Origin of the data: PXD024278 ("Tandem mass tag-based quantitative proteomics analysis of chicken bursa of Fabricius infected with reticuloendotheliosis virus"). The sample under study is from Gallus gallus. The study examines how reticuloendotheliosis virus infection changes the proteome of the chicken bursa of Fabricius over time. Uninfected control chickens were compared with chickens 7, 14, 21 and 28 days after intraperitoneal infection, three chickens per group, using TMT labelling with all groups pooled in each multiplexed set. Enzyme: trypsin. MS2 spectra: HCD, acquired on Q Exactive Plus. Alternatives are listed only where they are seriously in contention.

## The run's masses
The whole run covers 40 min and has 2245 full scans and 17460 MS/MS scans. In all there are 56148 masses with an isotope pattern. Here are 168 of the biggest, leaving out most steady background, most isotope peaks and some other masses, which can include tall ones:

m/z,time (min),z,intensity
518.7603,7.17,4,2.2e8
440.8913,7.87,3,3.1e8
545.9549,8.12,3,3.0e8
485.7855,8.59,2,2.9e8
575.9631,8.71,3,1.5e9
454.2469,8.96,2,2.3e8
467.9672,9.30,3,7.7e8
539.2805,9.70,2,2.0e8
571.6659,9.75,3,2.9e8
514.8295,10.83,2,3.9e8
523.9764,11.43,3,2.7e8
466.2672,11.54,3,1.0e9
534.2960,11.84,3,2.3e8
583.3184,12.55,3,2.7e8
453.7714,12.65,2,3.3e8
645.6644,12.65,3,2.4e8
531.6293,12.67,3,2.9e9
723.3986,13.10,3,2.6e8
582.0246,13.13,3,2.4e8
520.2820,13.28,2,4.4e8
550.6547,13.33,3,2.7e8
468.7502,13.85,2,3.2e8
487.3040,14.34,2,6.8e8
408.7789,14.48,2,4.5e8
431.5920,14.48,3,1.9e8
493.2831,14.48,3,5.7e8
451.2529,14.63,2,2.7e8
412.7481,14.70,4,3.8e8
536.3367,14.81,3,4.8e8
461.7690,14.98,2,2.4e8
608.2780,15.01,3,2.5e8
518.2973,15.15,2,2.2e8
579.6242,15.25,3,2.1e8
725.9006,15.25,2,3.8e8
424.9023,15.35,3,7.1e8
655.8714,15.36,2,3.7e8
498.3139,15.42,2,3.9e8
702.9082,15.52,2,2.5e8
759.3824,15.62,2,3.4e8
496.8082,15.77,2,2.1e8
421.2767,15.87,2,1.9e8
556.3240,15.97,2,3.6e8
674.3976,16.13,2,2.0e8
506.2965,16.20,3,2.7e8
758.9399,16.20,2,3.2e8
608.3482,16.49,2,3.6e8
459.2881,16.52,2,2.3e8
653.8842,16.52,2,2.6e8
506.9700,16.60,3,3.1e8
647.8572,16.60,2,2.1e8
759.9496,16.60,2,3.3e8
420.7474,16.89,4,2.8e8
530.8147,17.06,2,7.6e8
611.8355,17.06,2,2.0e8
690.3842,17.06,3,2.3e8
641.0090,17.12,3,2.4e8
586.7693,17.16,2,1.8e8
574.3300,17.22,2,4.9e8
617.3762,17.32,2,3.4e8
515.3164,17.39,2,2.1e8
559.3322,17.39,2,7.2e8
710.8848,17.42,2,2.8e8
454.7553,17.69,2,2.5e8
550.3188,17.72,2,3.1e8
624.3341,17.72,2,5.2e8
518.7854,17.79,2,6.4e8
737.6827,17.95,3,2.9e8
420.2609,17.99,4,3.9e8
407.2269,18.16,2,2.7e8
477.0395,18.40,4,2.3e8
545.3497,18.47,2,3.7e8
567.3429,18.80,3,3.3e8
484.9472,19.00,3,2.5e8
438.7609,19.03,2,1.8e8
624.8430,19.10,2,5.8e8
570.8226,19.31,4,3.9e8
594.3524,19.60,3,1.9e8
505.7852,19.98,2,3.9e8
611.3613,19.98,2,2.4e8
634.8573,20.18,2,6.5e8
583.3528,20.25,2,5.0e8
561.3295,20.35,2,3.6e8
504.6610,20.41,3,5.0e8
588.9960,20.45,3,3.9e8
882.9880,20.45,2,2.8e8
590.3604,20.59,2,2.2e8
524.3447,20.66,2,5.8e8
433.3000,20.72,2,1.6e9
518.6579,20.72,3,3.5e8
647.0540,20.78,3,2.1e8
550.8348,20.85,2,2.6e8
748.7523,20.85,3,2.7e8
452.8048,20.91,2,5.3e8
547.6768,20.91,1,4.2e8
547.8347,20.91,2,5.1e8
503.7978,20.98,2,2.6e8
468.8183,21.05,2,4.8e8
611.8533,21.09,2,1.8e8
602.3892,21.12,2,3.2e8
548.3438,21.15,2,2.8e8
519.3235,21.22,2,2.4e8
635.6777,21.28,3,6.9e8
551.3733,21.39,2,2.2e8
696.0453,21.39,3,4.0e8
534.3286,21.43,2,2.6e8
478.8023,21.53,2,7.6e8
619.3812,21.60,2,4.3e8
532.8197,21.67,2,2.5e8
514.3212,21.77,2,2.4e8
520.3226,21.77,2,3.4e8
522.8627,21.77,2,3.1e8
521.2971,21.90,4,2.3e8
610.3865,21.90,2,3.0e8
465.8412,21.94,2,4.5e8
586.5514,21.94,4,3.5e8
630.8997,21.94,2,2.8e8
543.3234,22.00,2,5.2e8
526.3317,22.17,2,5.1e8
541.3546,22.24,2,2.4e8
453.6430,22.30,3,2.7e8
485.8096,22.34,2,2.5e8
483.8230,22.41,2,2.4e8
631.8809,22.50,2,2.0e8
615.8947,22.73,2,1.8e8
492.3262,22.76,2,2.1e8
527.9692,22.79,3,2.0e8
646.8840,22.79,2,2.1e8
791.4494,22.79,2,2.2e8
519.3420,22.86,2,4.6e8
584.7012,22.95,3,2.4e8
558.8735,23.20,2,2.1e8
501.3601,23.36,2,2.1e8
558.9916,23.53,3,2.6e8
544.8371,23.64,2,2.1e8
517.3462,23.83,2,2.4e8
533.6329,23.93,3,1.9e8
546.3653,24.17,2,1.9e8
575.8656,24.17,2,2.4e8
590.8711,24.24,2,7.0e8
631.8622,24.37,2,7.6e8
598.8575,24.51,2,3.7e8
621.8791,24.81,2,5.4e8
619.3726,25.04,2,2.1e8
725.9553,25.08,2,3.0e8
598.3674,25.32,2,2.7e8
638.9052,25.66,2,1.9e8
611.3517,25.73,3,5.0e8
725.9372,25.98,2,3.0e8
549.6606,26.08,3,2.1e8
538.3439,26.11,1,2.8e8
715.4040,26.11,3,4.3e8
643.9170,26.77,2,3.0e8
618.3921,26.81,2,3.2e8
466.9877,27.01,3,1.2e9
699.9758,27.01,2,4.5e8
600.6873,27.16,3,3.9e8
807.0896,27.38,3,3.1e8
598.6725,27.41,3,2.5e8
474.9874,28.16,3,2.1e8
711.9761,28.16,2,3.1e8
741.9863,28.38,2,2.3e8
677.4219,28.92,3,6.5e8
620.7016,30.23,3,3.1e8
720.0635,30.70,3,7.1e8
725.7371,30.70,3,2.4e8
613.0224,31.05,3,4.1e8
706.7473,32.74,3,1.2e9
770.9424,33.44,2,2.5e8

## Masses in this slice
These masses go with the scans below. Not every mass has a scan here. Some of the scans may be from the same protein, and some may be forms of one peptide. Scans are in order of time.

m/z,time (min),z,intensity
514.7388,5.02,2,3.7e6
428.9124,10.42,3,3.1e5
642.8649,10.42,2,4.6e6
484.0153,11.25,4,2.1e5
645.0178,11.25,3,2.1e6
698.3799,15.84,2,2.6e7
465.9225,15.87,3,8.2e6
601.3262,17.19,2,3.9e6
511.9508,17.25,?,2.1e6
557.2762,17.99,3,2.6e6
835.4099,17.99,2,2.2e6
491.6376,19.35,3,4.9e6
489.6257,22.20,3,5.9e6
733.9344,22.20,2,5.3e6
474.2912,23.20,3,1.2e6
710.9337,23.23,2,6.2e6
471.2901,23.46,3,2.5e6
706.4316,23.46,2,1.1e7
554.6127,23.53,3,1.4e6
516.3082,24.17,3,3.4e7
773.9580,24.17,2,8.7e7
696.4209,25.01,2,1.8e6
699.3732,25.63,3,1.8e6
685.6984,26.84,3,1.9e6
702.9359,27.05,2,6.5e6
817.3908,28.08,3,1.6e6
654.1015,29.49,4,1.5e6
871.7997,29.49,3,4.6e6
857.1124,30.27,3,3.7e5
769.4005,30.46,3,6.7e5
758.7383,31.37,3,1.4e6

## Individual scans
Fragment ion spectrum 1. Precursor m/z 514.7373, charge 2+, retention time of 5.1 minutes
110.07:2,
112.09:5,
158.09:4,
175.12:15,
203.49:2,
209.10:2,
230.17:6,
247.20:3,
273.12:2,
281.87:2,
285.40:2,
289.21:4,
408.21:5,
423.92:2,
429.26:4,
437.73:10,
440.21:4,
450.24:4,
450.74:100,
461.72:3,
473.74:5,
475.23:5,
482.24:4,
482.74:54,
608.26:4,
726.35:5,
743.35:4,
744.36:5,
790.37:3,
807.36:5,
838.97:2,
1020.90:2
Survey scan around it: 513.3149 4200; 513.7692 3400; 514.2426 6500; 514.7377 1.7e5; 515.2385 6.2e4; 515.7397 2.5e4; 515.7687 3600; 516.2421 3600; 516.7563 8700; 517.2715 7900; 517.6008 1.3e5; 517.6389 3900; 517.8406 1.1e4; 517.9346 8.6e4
Assignment: unknown

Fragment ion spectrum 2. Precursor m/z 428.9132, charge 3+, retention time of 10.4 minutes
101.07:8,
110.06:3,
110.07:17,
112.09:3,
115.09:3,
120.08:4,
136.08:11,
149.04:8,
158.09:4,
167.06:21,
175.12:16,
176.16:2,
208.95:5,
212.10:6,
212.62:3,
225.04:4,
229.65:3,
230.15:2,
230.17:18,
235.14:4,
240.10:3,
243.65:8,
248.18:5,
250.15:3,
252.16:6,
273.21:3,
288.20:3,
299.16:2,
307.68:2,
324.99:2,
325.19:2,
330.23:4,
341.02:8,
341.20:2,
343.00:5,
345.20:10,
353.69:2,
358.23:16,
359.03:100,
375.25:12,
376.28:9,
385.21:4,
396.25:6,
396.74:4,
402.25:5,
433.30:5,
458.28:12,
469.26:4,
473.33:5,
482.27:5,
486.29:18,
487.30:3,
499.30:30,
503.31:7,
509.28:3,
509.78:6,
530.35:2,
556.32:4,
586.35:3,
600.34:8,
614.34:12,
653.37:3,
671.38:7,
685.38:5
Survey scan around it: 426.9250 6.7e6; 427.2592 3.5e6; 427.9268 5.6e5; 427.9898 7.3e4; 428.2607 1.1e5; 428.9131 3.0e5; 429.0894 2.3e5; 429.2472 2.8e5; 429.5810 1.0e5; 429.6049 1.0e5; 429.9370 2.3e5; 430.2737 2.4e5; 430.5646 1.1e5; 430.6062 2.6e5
Assignment: [+229.1629]-QQQATPNLR (confident)
Peak annotations: immonium Q = 101.07, immonium R-NH3 = 112.09, y1-NH3 = 158.09, y1 = 175.12, whole tag = 230.17, y4++ = 250.15, y2 = 288.20, int(PNL) = 325.19, a1 = 330.23, b1 = 358.23, y3-NH3 = 385.21, y3 = 402.25, b2-NH3 = 469.26, y4-NH3 = 482.27, b2 = 486.29, y4 = 499.30, a3 = 586.35, y5 = 600.34, b3 = 614.34, y6-H2O = 653.37, y6 = 671.38, b4 = 685.38

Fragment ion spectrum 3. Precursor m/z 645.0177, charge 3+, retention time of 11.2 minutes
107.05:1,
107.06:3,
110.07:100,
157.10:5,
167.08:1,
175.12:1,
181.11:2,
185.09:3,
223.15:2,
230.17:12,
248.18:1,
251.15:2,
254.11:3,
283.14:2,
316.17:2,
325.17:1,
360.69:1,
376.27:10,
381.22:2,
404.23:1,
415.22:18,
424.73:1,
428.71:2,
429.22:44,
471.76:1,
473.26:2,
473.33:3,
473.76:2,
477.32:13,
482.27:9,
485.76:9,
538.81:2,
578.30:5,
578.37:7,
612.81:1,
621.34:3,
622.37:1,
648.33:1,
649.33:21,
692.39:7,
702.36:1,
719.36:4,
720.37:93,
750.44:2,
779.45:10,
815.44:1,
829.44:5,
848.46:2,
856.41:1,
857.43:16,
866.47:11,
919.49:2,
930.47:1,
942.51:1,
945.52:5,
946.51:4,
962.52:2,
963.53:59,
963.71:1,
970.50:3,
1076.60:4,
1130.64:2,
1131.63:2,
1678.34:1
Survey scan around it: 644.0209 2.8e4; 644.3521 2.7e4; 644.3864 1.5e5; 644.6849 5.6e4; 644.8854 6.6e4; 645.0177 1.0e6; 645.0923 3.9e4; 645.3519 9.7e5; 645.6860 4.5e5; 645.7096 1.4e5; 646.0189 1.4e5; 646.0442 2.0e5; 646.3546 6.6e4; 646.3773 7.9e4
Assignment: [+229.1629]-SSSSAAHLPSSNTTK[+229.1629] (confident)
Peak annotations: immonium H = 110.07, int(PS-CO) = 157.10, int(PS-H2O) = 167.08, int(PS) = 185.09, int(HL-CO) = 223.15, whole tag = 230.17, int(HL) = 251.15, y1 = 376.27, y5-H2O++ = 381.22, b2 = 404.23, y6-H2O++ = 424.73, b7++ = 429.22, y7-NH3++ = 473.76, y2 = 477.32, y7++ = 482.27, b8++ = 485.76, y8++ = 538.81, b4 = 578.30, y3 = 578.37, a5 = 621.34, b5 = 649.33, b6-H2O = 702.36, b6 = 720.37, y5 = 779.45, a7 = 829.44, y6-H2O = 848.46, b7 = 857.43, y6 = 866.47, a8 = 942.51, y7-H2O = 945.52, y7-NH3 = 946.51, y7 = 963.53, b8 = 970.50

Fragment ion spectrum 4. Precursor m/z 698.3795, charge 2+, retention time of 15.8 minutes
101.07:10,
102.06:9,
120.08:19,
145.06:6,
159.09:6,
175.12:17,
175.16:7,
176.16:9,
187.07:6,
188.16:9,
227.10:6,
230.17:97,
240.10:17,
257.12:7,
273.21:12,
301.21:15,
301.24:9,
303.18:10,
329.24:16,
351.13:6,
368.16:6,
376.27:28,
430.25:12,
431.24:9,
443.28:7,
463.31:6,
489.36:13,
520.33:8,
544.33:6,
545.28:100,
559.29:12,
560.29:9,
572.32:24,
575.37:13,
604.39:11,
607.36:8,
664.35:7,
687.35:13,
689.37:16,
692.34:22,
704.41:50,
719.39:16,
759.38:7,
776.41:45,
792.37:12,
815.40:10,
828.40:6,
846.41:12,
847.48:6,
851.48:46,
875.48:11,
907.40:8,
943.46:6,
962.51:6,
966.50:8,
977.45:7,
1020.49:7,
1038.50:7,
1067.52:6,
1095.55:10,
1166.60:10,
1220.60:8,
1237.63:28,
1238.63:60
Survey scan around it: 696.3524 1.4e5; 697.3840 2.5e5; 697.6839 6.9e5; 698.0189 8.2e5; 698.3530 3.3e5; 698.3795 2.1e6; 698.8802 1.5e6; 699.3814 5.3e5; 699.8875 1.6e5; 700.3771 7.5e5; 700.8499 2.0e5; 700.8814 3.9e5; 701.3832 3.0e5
Assignment: [+229.1629]-AEDFPSGSK[+229.1629] (confident)
Peak annotations: immonium E = 102.06, immonium F = 120.08, whole tag = 230.17, a1 = 273.21, b1 = 301.21, y1 = 376.27, b2 = 430.25, y2 = 463.31, y3 = 520.33, b3 = 545.28, y4 = 607.36, a4 = 664.35, precursor-H2O++ = 689.37, b4 = 692.34, y5 = 704.41, y6 = 851.48, y7 = 966.50, b8 = 1020.49, y8 = 1095.55
Probably mixed in: [+229.1629]-NTDQASMPENTVAQK[+229.1629] [z=3] - b3 = 560.29, y3 = 575.37, b5 = 759.38, b6 = 846.41, b7 = 977.45

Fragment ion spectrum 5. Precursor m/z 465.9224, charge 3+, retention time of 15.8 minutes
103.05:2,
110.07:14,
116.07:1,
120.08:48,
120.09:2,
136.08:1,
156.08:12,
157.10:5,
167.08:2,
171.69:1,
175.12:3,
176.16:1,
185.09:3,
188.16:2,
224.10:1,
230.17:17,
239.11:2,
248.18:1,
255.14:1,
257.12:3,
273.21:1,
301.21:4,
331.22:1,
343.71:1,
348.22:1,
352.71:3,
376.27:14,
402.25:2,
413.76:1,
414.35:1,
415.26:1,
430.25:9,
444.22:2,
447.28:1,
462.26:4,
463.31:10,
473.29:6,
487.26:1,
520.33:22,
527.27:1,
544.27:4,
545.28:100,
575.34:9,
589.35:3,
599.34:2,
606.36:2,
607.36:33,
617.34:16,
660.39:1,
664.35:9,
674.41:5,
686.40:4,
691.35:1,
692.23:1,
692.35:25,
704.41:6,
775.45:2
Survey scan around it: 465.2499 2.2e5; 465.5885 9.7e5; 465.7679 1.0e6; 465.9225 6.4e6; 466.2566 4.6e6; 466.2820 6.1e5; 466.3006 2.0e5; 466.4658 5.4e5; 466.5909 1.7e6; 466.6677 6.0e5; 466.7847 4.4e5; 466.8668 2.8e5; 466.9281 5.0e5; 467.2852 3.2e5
The same neutral mass as scan 4, at another charge and at about the same time. Recurring here: that scan's b2, b3, b4, y1, y2, y3, y4 and y5.
Assignment: [+229.1629]-AEDFPSGSK[+229.1629] (confident)
Peak annotations: immonium F = 120.08, int(PS-CO) = 157.10, int(PS-H2O) = 167.08, int(PS) = 185.09, whole tag = 230.17, a1 = 273.21, b1 = 301.21, y5-H2O++ = 343.71, y5++ = 352.71, y1 = 376.27, a2 = 402.25, b2 = 430.25, y2 = 463.31, y3 = 520.33, b3-H2O = 527.27, b3 = 545.28, y4-H2O = 589.35, y4 = 607.36, a4 = 664.35, y5-H2O = 686.40, b4 = 692.35, y5 = 704.41

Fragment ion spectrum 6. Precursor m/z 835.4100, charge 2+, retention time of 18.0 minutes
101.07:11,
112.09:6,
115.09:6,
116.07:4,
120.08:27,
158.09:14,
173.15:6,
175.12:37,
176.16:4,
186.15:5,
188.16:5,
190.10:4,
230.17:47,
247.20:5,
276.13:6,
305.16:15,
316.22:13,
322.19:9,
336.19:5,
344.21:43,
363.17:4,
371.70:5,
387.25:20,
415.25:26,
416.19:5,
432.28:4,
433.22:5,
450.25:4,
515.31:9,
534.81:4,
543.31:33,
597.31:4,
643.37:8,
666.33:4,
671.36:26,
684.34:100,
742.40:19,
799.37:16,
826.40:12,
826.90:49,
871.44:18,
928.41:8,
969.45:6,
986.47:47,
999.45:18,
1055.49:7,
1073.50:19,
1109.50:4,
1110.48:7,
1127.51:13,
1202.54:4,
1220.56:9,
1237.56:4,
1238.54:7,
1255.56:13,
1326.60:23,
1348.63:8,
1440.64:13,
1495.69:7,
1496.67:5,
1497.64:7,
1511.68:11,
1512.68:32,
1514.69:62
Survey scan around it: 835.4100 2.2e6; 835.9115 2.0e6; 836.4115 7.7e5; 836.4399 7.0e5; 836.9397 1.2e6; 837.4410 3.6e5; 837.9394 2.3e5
Assignment: [+229.1629]-NAQQAEDSFQFR (confident)
Peak annotations: immonium Q = 101.07, immonium R-NH3 = 112.09, immonium F = 120.08, y1-NH3 = 158.09, y1 = 175.12, whole tag = 230.17, int(FQ) = 276.13, y2-NH3 = 305.16, a1 = 316.22, y2 = 322.19, b1 = 344.21, int(SFQ) = 363.17, a2 = 387.25, b2 = 415.25, y3-NH3 = 433.22, y3 = 450.25, a3 = 515.31, b3 = 543.31, y4 = 597.31, a4 = 643.37, y5-H2O = 666.33, b4 = 671.36, y5 = 684.34, b5 = 742.40, y6 = 799.37, precursor-H2O++ = 826.40, precursor-NH3++ = 826.90, b6 = 871.44, y7 = 928.41, b7-NH3 = 969.45, b7 = 986.47, y8 = 999.45, b8-H2O = 1055.49, b8 = 1073.50, y9-H2O = 1109.50, y9-NH3 = 1110.48, y9 = 1127.51, y10-H2O = 1237.56, y10-NH3 = 1238.54, y10 = 1255.56, y11 = 1326.60, b10 = 1348.63, b11 = 1495.69

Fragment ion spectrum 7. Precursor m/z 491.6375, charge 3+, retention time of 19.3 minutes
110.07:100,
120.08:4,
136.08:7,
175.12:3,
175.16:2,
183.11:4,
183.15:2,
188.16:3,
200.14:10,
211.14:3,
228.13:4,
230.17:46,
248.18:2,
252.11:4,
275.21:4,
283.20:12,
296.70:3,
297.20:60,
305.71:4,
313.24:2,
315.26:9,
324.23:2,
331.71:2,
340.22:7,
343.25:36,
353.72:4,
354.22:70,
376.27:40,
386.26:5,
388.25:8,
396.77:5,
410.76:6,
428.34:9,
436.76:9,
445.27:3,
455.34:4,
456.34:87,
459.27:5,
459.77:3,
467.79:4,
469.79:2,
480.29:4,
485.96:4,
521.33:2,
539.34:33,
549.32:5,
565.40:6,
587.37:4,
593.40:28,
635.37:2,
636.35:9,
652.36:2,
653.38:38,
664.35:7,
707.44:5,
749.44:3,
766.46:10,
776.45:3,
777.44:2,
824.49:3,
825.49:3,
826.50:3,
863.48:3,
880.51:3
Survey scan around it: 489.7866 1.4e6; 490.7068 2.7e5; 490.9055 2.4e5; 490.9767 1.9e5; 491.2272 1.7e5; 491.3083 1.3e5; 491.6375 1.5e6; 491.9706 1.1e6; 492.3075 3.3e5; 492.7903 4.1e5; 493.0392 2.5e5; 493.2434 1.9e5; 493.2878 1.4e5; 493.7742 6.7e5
Assignment: [+229.1629]-LIHNLNYK[+229.1629] (confident)
Peak annotations: immonium H = 110.07, immonium Y = 136.08, int(NL-CO) = 200.14, int(NL) = 228.13, whole tag = 230.17, int(HN) = 252.11, b3++ = 297.20, a1 = 315.26, b1 = 343.25, b4++ = 354.22, y1 = 376.27, b5++ = 410.76, a2 = 428.34, b2 = 456.34, b6-NH3++ = 459.27, b6++ = 467.79, precursor-NH3+++ = 485.96, y2-H2O = 521.33, y2 = 539.34, b7++ = 549.32, a3 = 565.40, b3 = 593.40, y3-H2O = 635.37, y3-NH3 = 636.35, y3 = 653.38, b4 = 707.44, y4-NH3 = 749.44, y4 = 766.46, y5-NH3 = 863.48, y5 = 880.51

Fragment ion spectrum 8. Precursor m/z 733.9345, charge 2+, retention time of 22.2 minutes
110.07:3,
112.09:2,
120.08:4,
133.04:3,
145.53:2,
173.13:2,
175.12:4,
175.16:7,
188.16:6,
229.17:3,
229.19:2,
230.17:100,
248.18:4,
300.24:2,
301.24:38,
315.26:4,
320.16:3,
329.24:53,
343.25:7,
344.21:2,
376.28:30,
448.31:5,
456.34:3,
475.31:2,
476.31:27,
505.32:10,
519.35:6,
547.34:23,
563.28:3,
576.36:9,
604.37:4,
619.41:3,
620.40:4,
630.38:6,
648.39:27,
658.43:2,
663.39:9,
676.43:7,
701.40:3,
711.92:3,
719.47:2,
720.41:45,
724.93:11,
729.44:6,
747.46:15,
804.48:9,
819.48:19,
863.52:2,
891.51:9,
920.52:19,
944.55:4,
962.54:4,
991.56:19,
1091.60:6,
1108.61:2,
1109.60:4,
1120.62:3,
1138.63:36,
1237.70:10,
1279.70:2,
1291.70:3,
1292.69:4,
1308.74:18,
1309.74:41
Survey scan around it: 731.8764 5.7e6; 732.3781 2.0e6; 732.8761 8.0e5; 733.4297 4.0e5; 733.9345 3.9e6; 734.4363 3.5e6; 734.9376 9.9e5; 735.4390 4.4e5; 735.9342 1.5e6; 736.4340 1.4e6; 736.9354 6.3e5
Assignment: [+229.1629]-VFATVGSAEK[+229.1629] (confident)
Peak annotations: immonium F = 120.08, whole tag = 230.17, a1 = 301.24, int(FAT) = 320.16, b1 = 329.24, y1 = 376.28, a2 = 448.31, b2 = 476.31, y2 = 505.32, a3 = 519.35, b3 = 547.34, y3 = 576.36, a4 = 620.40, b4-H2O = 630.38, b4 = 648.39, y4 = 663.39, a5 = 719.47, y5 = 720.41, precursor-H2O++ = 724.93, b5-H2O = 729.44, b5 = 747.46, b6 = 804.48, y6 = 819.48, a7 = 863.52, b7 = 891.51, y7 = 920.52, y8 = 991.56, b9 = 1091.60, y9-H2O = 1120.62, y9 = 1138.63

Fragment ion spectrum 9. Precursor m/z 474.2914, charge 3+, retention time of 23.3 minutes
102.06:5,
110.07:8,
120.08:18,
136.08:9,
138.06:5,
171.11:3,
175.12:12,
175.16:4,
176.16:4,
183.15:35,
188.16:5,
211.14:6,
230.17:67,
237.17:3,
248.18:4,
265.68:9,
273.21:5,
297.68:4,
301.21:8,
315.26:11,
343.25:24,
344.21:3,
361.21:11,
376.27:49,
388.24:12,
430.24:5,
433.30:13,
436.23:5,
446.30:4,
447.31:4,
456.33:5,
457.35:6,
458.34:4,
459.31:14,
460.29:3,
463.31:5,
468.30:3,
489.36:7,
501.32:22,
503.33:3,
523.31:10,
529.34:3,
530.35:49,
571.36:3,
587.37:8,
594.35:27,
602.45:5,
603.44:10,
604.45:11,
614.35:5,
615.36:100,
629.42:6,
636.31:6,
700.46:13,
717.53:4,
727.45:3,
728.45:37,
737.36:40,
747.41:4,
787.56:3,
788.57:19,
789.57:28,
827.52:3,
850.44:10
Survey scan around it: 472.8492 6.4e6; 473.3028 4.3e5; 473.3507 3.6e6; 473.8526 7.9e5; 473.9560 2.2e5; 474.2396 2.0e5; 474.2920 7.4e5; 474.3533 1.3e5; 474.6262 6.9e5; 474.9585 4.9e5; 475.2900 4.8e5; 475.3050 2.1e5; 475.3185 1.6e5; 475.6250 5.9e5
Assignment: [+229.1629]-ASLNLVAM[+15.9949]K[+229.1629] (confident)
Peak annotations: whole tag = 230.17, y3-CH4SO++ = 265.68, a1 = 273.21, y3++ = 297.68, b1 = 301.21, y1 = 376.27, b2 = 388.24, y2-CH4SO = 459.31, b3 = 501.32, y2 = 523.31, y3-CH4SO = 530.35, a4 = 587.37, y3 = 594.35, b4 = 615.36, y4-CH4SO = 629.42, a5 = 700.46, b5 = 728.45, b6 = 827.52

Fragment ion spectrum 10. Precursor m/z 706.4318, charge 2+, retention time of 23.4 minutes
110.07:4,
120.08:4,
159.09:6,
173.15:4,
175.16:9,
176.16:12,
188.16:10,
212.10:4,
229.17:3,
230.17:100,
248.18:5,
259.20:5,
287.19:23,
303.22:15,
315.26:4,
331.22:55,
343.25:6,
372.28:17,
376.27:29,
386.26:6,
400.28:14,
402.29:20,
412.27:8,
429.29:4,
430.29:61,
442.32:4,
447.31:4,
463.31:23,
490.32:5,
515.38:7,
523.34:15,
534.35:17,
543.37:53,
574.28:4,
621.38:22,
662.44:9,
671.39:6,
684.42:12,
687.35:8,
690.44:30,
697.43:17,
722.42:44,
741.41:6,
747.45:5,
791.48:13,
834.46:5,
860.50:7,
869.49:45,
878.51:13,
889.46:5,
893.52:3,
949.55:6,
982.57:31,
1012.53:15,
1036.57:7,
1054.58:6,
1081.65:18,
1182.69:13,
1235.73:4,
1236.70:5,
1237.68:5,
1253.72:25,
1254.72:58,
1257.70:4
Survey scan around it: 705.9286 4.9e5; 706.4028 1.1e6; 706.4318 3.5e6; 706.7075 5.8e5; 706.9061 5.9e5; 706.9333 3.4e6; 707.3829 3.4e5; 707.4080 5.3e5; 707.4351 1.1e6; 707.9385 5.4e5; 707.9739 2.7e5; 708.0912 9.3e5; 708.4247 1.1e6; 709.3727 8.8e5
Assignment: [+229.1629]-TVLFTSASK[+229.1629] (confident)
Peak annotations: immonium F = 120.08, whole tag = 230.17, a1 = 303.22, b1 = 331.22, y1 = 376.27, a2 = 402.29, b2-H2O = 412.27, b2 = 430.29, y2 = 463.31, a3 = 515.38, y3 = 534.35, b3 = 543.37, y4 = 621.38, a4 = 662.44, b4 = 690.44, precursor-H2O++ = 697.43, y5 = 722.42, b5 = 791.48, b6-H2O = 860.50, y6 = 869.49, b7 = 949.55, y7 = 982.57, y8 = 1081.65

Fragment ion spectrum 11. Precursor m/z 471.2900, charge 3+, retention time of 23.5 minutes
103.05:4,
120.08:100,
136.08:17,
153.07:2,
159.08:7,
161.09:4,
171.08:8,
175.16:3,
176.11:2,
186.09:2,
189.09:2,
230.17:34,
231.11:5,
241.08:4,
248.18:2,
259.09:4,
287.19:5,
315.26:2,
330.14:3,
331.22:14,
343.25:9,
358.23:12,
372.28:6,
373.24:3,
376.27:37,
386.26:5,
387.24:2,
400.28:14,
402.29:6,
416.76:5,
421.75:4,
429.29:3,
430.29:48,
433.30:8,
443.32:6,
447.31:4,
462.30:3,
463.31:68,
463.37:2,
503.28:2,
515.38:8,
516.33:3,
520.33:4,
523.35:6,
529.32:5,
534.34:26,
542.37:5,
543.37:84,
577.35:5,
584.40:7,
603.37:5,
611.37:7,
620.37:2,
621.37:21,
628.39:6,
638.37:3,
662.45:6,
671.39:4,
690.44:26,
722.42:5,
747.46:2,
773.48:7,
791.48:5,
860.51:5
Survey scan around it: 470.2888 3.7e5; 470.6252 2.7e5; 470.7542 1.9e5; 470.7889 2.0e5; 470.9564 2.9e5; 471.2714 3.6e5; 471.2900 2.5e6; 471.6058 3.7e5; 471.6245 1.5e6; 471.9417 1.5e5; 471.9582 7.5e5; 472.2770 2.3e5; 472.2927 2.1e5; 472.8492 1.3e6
The same neutral mass as scan 10, in a different charge state and at about the same time. Shared peaks include scan 10's b3, b4, b5, y1, y2, y3, y4 and y5.
Assignment: [+229.1629]-TVLFTSASK[+229.1629] (confident)
Peak annotations: immonium F = 120.08, int(SA) = 159.08, int(TS-CO) = 161.09, int(TS-H2O) = 171.08, int(TS) = 189.09, whole tag = 230.17, b1 = 331.22, y1 = 376.27, a2 = 402.29, b2 = 430.29, y2 = 463.31, a3 = 515.38, y3-H2O = 516.33, y3 = 534.34, b3 = 543.37, y4-H2O = 603.37, y4 = 621.37, a4 = 662.45, b4 = 690.44, y5 = 722.42, b5-H2O = 773.48, b5 = 791.48, b6-H2O = 860.51

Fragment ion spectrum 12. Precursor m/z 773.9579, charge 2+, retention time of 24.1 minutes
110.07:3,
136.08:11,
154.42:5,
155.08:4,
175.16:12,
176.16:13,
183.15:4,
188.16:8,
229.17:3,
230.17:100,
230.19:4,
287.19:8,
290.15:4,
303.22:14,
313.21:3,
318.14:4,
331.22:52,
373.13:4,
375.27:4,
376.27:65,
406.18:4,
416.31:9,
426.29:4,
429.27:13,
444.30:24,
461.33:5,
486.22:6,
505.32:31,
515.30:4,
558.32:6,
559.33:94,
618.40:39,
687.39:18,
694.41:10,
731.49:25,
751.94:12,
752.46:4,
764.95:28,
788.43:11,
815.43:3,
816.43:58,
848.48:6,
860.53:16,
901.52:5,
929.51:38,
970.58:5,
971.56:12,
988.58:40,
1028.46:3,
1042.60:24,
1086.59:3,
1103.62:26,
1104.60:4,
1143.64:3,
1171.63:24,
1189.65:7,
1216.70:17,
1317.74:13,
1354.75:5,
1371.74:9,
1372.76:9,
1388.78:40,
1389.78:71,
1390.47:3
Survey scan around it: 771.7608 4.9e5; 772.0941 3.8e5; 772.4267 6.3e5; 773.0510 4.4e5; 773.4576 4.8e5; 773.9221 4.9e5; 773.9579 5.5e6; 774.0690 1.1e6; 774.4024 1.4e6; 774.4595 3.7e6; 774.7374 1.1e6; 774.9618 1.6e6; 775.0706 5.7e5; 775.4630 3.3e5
Assignment: [+229.1629]-TIDQEILEK[+229.1629] (confident)
Peak annotations: whole tag = 230.17, a1 = 303.22, b1 = 331.22, int(DQE) = 373.13, y1 = 376.27, a2 = 416.31, b2-H2O = 426.29, b2 = 444.30, int(IDQE) = 486.22, y2 = 505.32, b3 = 559.33, y3 = 618.40, b4 = 687.39, y4 = 731.49, precursor-H2O++ = 764.95, a5 = 788.43, b5 = 816.43, y5 = 860.53, a6 = 901.52, b6 = 929.51, y6-H2O = 970.58, y6-NH3 = 971.56, y6 = 988.58, b7 = 1042.60, y7-NH3 = 1086.59, y7 = 1103.62, a8 = 1143.64, b8 = 1171.63, y8 = 1216.70

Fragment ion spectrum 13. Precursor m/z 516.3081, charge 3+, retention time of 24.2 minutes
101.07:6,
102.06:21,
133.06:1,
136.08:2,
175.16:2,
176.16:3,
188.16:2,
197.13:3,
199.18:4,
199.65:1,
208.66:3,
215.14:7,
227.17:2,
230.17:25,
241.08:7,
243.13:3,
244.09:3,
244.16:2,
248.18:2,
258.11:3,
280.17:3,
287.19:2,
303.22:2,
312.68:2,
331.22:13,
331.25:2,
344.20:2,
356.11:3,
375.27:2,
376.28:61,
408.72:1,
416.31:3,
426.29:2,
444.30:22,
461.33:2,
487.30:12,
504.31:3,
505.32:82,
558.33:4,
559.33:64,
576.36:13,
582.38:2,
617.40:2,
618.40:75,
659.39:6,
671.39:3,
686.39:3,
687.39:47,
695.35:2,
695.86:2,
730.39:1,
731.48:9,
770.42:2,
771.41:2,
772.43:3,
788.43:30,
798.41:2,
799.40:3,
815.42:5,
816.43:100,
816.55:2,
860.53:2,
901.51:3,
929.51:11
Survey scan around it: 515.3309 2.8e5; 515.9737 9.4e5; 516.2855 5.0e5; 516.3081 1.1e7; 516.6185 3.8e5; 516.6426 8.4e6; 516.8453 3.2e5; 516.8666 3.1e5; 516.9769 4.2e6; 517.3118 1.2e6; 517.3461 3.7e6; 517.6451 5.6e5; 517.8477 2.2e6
The same neutral mass as scan 12, at another charge and at about the same time. Shared peaks include that scan's b4, b5, b6, y1, y2, y3, y4 and y5.
Assignment: [+229.1629]-TIDQEILEK[+229.1629] (confident)
Peak annotations: immonium Q = 101.07, immonium E = 102.06, int(IL-CO) = 199.18, int(EI-CO) = 215.14, int(IL) = 227.17, whole tag = 230.17, int(EI) = 243.13, int(DQ) = 244.09, y2-H2O++ = 244.16, int(QE) = 258.11, a1 = 303.22, b1 = 331.22, y1 = 376.28, a2 = 416.31, b2-H2O = 426.29, b2 = 444.30, y2-H2O = 487.30, y2 = 505.32, b3 = 559.33, y3 = 618.40, a4 = 659.39, b4 = 687.39, y4 = 731.48, a5 = 788.43, b5-H2O = 798.41, b5-NH3 = 799.40, b5 = 816.43, y5 = 860.53, b6 = 929.51

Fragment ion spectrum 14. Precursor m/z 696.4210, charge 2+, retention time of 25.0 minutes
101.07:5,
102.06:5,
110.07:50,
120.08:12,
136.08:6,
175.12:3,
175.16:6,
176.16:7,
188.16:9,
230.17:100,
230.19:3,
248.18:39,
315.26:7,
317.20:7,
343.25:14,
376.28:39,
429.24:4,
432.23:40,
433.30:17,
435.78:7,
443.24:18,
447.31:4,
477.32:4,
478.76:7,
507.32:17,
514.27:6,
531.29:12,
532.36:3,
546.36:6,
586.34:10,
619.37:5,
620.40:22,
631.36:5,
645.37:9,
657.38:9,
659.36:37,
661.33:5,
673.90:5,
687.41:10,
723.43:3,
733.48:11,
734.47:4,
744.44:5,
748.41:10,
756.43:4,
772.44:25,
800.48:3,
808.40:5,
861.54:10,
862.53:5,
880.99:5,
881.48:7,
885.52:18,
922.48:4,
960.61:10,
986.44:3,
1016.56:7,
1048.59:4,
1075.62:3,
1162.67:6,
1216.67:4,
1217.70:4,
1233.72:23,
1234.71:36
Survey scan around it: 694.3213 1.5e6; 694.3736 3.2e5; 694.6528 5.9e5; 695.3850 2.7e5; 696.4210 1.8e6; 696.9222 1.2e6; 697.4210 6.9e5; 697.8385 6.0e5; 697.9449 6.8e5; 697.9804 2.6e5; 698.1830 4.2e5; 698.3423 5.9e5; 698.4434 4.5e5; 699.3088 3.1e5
Assignment: [+229.1629]-SDVQILMK[+229.1629] (confident)
Peak annotations: immonium Q = 101.07, whole tag = 230.17, b1 = 317.20, y1 = 376.28, b2 = 432.23, y2 = 507.32, b3 = 531.29, y3 = 620.40, a4 = 631.36, b4 = 659.36, precursor-H2O++ = 687.41, y4 = 733.48, a5 = 744.44, b5 = 772.44, y5 = 861.54, b6 = 885.52, y6 = 960.61, b7 = 1016.56, y7 = 1075.62

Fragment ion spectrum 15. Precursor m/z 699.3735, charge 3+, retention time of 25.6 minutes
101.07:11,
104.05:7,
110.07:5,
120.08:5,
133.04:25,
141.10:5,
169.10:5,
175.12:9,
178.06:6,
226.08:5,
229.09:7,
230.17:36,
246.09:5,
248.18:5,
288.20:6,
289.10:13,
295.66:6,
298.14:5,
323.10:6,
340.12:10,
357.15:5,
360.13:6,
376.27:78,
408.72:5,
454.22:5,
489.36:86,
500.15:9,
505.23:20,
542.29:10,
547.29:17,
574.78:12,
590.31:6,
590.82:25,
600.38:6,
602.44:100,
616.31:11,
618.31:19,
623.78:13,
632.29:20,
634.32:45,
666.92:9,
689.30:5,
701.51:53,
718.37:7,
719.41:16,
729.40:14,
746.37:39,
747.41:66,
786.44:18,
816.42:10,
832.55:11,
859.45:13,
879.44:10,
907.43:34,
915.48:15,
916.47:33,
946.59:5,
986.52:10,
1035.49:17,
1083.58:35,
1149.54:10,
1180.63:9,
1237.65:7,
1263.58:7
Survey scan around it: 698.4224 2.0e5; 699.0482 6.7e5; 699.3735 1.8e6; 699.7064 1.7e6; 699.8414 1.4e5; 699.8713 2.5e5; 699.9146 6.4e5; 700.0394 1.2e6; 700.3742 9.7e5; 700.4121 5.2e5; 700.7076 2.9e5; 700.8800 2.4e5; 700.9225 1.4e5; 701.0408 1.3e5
Assignment: [+229.1629]-DC[+57.0215]LQLGPPAEGEVVQVR (confident)
Peak annotations: immonium Q = 101.07, immonium C(cam) = 133.04, y1 = 175.12, whole tag = 230.17, int(PAE) = 298.14, b2 = 505.23, y10++ = 542.29, a3 = 590.31, y11++ = 590.82, y5 = 600.38, b3 = 618.31, a4 = 718.37, b4 = 746.37, y7 = 786.44, b5 = 859.45, y8 = 915.48, b6 = 916.47, y9 = 986.52, y10 = 1083.58, y11 = 1180.63, y12 = 1237.65

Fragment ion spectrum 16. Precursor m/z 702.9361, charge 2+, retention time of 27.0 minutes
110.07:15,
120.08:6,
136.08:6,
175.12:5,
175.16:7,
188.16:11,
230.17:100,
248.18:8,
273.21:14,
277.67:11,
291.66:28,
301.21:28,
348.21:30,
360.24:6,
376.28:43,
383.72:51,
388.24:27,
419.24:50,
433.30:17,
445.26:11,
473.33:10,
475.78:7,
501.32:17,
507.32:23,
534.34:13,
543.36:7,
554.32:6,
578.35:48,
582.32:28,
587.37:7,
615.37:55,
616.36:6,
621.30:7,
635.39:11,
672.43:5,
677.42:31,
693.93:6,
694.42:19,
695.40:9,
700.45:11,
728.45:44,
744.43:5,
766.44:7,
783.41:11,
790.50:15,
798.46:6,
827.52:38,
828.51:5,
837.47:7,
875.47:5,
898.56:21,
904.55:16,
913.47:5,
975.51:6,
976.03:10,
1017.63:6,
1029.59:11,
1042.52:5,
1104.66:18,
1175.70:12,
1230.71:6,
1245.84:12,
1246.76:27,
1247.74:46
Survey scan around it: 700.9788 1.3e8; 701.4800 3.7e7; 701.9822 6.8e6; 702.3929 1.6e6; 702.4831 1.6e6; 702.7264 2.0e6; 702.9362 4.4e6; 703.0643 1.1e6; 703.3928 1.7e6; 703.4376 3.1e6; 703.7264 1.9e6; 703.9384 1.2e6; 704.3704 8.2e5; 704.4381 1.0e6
Relative to scan 9, this peptide measures about 15.99 Da lighter. Recurring here: scan 9's b1, b2, b3, b4, b5, b6 and y1. Shifted by that mass: scan 9's y2 to 507.32, y3 to 578.35.
Assignment: [+229.1629]-ASLNLVAMK[+229.1629] (confident)
Peak annotations: whole tag = 230.17, a1 = 273.21, b1 = 301.21, a2 = 360.24, y1 = 376.28, b2 = 388.24, a3 = 473.33, b3 = 501.32, y2 = 507.32, y3 = 578.35, a4 = 587.37, b4 = 615.37, y4 = 677.42, precursor-H2O++ = 693.93, precursor-NH3++ = 694.42, a5 = 700.45, b5 = 728.45, y5 = 790.50, b6 = 827.52, b7 = 898.56, y6 = 904.55, y7 = 1017.63, b8 = 1029.59, y8 = 1104.66

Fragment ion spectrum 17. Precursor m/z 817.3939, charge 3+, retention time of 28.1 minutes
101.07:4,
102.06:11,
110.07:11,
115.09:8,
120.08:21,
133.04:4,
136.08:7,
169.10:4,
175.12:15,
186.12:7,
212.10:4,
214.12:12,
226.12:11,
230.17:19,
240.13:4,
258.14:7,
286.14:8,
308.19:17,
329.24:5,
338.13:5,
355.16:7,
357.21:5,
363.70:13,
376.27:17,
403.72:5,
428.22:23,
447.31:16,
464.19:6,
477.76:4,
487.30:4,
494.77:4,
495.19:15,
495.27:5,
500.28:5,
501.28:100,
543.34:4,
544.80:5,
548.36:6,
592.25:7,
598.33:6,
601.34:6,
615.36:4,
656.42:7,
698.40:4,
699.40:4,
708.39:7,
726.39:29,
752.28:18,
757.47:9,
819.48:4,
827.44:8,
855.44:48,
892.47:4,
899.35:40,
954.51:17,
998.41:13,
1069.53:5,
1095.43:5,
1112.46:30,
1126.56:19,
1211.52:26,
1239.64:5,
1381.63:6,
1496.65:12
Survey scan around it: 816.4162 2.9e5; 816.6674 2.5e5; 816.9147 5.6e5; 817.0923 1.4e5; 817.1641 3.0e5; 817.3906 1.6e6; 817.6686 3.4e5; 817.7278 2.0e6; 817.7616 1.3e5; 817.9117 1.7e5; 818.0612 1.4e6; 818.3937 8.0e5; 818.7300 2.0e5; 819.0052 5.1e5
Assignment: [+229.1629]-VGDPQEVN[+0.9840]GIVNVFC[+57.0215]QC[+57.0215]ER (confident)
Peak annotations: immonium Q = 101.07, immonium E = 102.06, immonium F = 120.08, immonium C(cam) = 133.04, y1 = 175.12, int(VN-CO) = 186.12, int(VN) = 214.12, int(PQ) = 226.12, whole tag = 230.17, int(N[+0.9840]GI) = 286.14, b1 = 329.24, int(PQE) = 355.16, y3 = 464.19, b3 = 501.28, y4 = 592.25, b4 = 598.33, a5 = 698.40, b5-H2O = 708.39, b5 = 726.39, y5 = 752.28, a6 = 827.44, b6 = 855.44, y6 = 899.35, b7 = 954.51, y7 = 998.41, b8 = 1069.53, y8-NH3 = 1095.43, y8 = 1112.46, b9 = 1126.56, y9 = 1211.52, b10 = 1239.64, y11 = 1381.63, y12 = 1496.65

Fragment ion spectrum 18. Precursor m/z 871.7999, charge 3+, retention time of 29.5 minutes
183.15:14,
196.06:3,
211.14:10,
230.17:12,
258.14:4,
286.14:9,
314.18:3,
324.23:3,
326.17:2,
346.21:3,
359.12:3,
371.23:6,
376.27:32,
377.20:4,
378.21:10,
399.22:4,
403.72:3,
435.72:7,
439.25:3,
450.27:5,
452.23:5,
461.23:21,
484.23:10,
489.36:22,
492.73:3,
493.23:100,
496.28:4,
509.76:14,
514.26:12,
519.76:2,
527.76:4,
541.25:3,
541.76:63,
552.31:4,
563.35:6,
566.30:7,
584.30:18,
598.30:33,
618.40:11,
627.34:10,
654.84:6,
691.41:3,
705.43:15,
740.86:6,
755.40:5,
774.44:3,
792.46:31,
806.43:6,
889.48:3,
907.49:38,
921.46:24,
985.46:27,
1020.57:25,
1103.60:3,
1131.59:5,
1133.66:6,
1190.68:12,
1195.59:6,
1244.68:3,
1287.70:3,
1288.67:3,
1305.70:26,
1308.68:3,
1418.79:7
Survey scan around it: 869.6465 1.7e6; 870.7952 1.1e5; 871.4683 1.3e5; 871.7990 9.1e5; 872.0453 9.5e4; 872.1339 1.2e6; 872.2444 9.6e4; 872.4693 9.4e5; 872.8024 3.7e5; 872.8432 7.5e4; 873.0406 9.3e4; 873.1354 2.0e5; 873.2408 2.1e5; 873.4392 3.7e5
Assignment: [+229.1629]-M[+15.9949]HLQDDPLLN[+0.9840]GLLDSSELK[+229.1629] (confident)
Peak annotations: int(PL-CO) = 183.15, int(PL) = 211.14, whole tag = 230.17, int(LN[+0.9840]G) = 286.14, b3++ = 314.18, int(PLL) = 324.23, int(DPL) = 326.17, int(QDD) = 359.12, y1 = 376.27, b1 = 377.20, b4++ = 378.21, int(LLN[+0.9840]G) = 399.22, b5++ = 435.72, int(DPLL) = 439.25, b2-CH4SO = 450.27, b6-H2O++ = 484.23, y2 = 489.36, b6++ = 493.23, int(PLLN[+0.9840]G) = 496.28, b2 = 514.26, b7++ = 541.76, b3-CH4SO = 563.35, b8++ = 598.30, y3 = 618.40, b3 = 627.34, b9++ = 654.84, b4-CH4SO = 691.41, y4 = 705.43, b11++ = 740.86, b4 = 755.40, y5 = 792.46, b5-CH4SO = 806.43, y6-H2O = 889.48, y6 = 907.49, b6-CH4SO = 921.46, b6 = 985.46, y7 = 1020.57, b8-CH4SO = 1131.59, y8 = 1133.66, y9 = 1190.68, b8 = 1195.59, b9-CH4SO = 1244.68, y10-H2O = 1287.70, y10-NH3 = 1288.67, y10 = 1305.70, b9 = 1308.68, y11 = 1418.79

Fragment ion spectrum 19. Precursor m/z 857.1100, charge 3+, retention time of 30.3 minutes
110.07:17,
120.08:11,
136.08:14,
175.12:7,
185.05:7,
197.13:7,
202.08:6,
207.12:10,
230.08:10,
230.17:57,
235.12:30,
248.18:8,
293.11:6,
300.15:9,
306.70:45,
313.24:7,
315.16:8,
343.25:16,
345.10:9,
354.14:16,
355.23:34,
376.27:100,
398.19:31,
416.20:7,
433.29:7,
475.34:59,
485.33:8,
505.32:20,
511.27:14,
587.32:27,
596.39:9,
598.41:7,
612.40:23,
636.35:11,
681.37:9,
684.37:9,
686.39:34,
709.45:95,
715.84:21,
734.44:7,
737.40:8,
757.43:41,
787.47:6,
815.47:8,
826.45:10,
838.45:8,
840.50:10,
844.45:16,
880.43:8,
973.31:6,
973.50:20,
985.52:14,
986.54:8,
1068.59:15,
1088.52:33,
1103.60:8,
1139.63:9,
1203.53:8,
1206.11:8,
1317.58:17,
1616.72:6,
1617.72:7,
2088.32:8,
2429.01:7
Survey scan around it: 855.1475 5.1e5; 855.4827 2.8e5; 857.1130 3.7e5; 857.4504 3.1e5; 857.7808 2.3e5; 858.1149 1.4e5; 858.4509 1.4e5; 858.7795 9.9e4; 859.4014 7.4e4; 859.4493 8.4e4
Assignment: [+229.1629]-LEDVASEDNN[+0.9840]LADLMPHVK[+229.1629] (likely); else [+229.1629]-LEDVASEDN[+0.9840]NLADLMPHVK[+229.1629] (unlikely)
Peak annotations, assuming the first: immonium H = 110.07, int(DN-CO) = 202.08, int(PH-CO) = 207.12, int(DN) = 230.08, whole tag = 230.17, int(PH) = 235.12, int(N[+0.9840]LA) = 300.15, y3++ = 306.70, b1 = 343.25, int(DNN[+0.9840]) = 345.10, y4++ = 355.23, y1 = 376.27, y2 = 475.34, b3 = 587.32, y3 = 612.40, y10++ = 684.37, b4 = 686.39, y4 = 709.45, b5 = 757.43, b6-H2O = 826.45, y5 = 840.50, b6 = 844.45, b7 = 973.50, y7 = 1068.59, b8 = 1088.52, y8 = 1139.63, b10 = 1317.58, b13 = 1616.72, b13 13C = 1617.72

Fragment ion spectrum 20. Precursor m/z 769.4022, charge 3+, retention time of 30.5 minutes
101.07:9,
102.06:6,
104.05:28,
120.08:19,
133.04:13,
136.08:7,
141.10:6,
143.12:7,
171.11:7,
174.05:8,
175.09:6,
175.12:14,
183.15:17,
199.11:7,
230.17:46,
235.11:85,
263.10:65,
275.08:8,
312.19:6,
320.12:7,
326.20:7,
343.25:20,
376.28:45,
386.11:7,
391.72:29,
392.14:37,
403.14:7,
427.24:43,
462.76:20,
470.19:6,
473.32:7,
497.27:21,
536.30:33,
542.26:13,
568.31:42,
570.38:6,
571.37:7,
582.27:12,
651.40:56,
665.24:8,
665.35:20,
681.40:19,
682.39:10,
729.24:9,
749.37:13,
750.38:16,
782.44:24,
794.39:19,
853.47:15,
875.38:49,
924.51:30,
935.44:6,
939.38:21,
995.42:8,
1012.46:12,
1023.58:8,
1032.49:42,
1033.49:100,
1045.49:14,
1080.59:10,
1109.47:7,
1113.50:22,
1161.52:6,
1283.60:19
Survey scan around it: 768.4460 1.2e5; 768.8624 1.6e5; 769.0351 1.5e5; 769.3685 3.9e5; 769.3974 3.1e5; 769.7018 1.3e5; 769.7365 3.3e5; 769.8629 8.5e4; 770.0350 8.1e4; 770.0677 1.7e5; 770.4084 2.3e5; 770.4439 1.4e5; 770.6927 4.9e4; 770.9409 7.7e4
Assignment: [+229.1629]-LPPGGMAAVGLTW[+31.9898]EEC[+57.0215]K[+229.1629] (probable)
Peak annotations: immonium E = 102.06, immonium M = 104.05, immonium C(cam) = 133.04, whole tag = 230.17, b1 = 343.25, y1 = 376.28, y2 = 536.30, b5 = 651.40, y3 = 665.35, b6 = 782.44, y4 = 794.39, b7 = 853.47, b8 = 924.51, y5-NH3 = 995.42, y5 = 1012.46, b9 = 1023.58, b10 = 1080.59, y6 = 1113.50, y8 = 1283.60

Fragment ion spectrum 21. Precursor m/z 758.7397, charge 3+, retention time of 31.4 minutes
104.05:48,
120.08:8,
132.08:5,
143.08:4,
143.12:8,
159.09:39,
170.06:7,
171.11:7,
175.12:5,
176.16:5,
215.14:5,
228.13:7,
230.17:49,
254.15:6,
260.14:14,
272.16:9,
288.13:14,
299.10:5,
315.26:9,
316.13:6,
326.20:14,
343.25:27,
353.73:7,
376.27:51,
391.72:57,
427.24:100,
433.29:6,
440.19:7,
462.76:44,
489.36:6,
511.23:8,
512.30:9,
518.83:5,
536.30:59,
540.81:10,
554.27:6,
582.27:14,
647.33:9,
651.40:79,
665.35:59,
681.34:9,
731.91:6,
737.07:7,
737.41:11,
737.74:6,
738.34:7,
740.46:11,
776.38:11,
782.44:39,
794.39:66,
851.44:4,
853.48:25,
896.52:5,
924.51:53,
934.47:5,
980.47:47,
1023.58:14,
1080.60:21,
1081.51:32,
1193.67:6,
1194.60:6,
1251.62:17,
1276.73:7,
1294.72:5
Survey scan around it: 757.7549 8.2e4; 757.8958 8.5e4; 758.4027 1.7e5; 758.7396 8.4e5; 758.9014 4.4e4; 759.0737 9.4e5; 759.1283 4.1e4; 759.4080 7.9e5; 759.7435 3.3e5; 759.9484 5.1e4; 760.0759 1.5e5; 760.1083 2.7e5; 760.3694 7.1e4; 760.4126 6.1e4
Against scan 20, the neutral mass is about 31.99 Da lighter. The peaks in common include that scan's b7, b8, b9, b10, y1, y2, y3 and y4. Shifted by that mass: that scan's y5 to 980.47, y6 to 1081.51, y8 to 1251.62.
Assignment: [+229.1629]-LPPGGMAAVGLTWEEC[+57.0215]K[+229.1629] (confident)
Peak annotations: immonium M = 104.05, int(AA) = 143.08, int(AV-CO) = 143.12, immonium W = 159.09, int(AV) = 171.11, int(LT) = 215.14, int(AVG) = 228.13, whole tag = 230.17, int(GLT-H2O) = 254.15, int(TW-CO) = 260.14, int(GLT) = 272.16, int(TW) = 288.13, a1 = 315.26, int(WE) = 316.13, b1 = 343.25, y1 = 376.27, int(PPGGM) = 440.19, int(PPGGMA) = 511.23, y2 = 536.30, y3-H2O = 647.33, b5 = 651.40, y3 = 665.35, y4-H2O = 776.38, b6 = 782.44, y4 = 794.39, b7 = 853.48, a8 = 896.52, b8 = 924.51, y5 = 980.47, b9 = 1023.58, b10 = 1080.60, y6 = 1081.51, y7 = 1194.60, y8 = 1251.62, b12-H2O = 1276.73

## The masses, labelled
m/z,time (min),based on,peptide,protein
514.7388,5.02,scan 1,unknown,-
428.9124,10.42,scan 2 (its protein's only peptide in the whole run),[+229.1629]-QQQATPNLR,BMS1 (rests on one peptide)
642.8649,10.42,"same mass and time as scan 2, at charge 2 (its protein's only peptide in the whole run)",[+229.1629]-QQQATPNLR,BMS1 (rests on one peptide)
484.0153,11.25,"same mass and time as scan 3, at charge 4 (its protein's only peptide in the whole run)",[+229.1629]-SSSSAAHLPSSNTTK[+229.1629],NRK (rests on one peptide)
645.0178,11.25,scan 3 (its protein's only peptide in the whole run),[+229.1629]-SSSSAAHLPSSNTTK[+229.1629],NRK (rests on one peptide)
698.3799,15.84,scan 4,[+229.1629]-AEDFPSGSK[+229.1629],FASN
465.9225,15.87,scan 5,[+229.1629]-AEDFPSGSK[+229.1629],FASN
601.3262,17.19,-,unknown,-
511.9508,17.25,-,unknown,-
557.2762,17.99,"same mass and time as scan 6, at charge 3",[+229.1629]-NAQQAEDSFQFR,CSPG4
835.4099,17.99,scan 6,[+229.1629]-NAQQAEDSFQFR,CSPG4
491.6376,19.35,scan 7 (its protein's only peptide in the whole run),[+229.1629]-LIHNLNYK[+229.1629],SGSH (rests on one peptide)
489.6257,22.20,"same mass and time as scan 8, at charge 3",[+229.1629]-VFATVGSAEK[+229.1629],FASN
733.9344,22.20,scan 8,[+229.1629]-VFATVGSAEK[+229.1629],FASN
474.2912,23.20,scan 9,[+229.1629]-ASLNLVAM[+15.9949]K[+229.1629],FASN
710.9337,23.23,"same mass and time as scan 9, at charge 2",[+229.1629]-ASLNLVAM[+15.9949]K[+229.1629],FASN
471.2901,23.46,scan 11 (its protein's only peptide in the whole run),[+229.1629]-TVLFTSASK[+229.1629],SKIV2L2 (rests on one peptide)
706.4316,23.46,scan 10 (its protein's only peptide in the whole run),[+229.1629]-TVLFTSASK[+229.1629],SKIV2L2 (rests on one peptide)
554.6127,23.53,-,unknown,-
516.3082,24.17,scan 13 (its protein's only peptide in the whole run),[+229.1629]-TIDQEILEK[+229.1629],GNS (rests on one peptide)
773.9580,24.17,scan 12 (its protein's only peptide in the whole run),[+229.1629]-TIDQEILEK[+229.1629],GNS (rests on one peptide)
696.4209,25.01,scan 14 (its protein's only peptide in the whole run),[+229.1629]-SDVQILMK[+229.1629],ZNHIT6 (rests on one peptide)
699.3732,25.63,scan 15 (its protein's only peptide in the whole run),[+229.1629]-DC[+57.0215]LQLGPPAEGEVVQVR,KDM4A (rests on one peptide)
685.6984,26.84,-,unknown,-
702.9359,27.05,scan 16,[+229.1629]-ASLNLVAMK[+229.1629],FASN
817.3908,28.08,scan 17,[+229.1629]-VGDPQEVN[+0.9840]GIVNVFC[+57.0215]QC[+57.0215]ER,FASN
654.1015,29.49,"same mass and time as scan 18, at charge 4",[+229.1629]-M[+15.9949]HLQDDPLLN[+0.9840]GLLDSSELK[+229.1629],FASN
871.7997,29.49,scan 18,[+229.1629]-M[+15.9949]HLQDDPLLN[+0.9840]GLLDSSELK[+229.1629],FASN
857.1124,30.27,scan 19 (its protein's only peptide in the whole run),[+229.1629]-LEDVASEDNN[+0.9840]LADLMPHVK[+229.1629] (site uncertain),SKIV2L2 (rests on one peptide)
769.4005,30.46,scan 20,[+229.1629]-LPPGGMAAVGLTW[+31.9898]EEC[+57.0215]K[+229.1629],FASN
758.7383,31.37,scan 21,[+229.1629]-LPPGGMAAVGLTWEEC[+57.0215]K[+229.1629],FASN

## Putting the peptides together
- Scans 4, 5, 8, 9, 16, 17, 18, 20 and 21: 6 peptides of Fatty acid synthase (FASN, P12276). These scans cover residues 299-317, 614-630, 846-854, 1212-1230, 1389-1397 and 1699-1708 of its 2512 residues.
- Scans 10, 11 and 19: 2 peptides of Exosome RNA helicase MTR4 (SKIV2L2, A0A8V0YUC5). These scans cover residues 137-155 and 550-558 of its 1097 residues.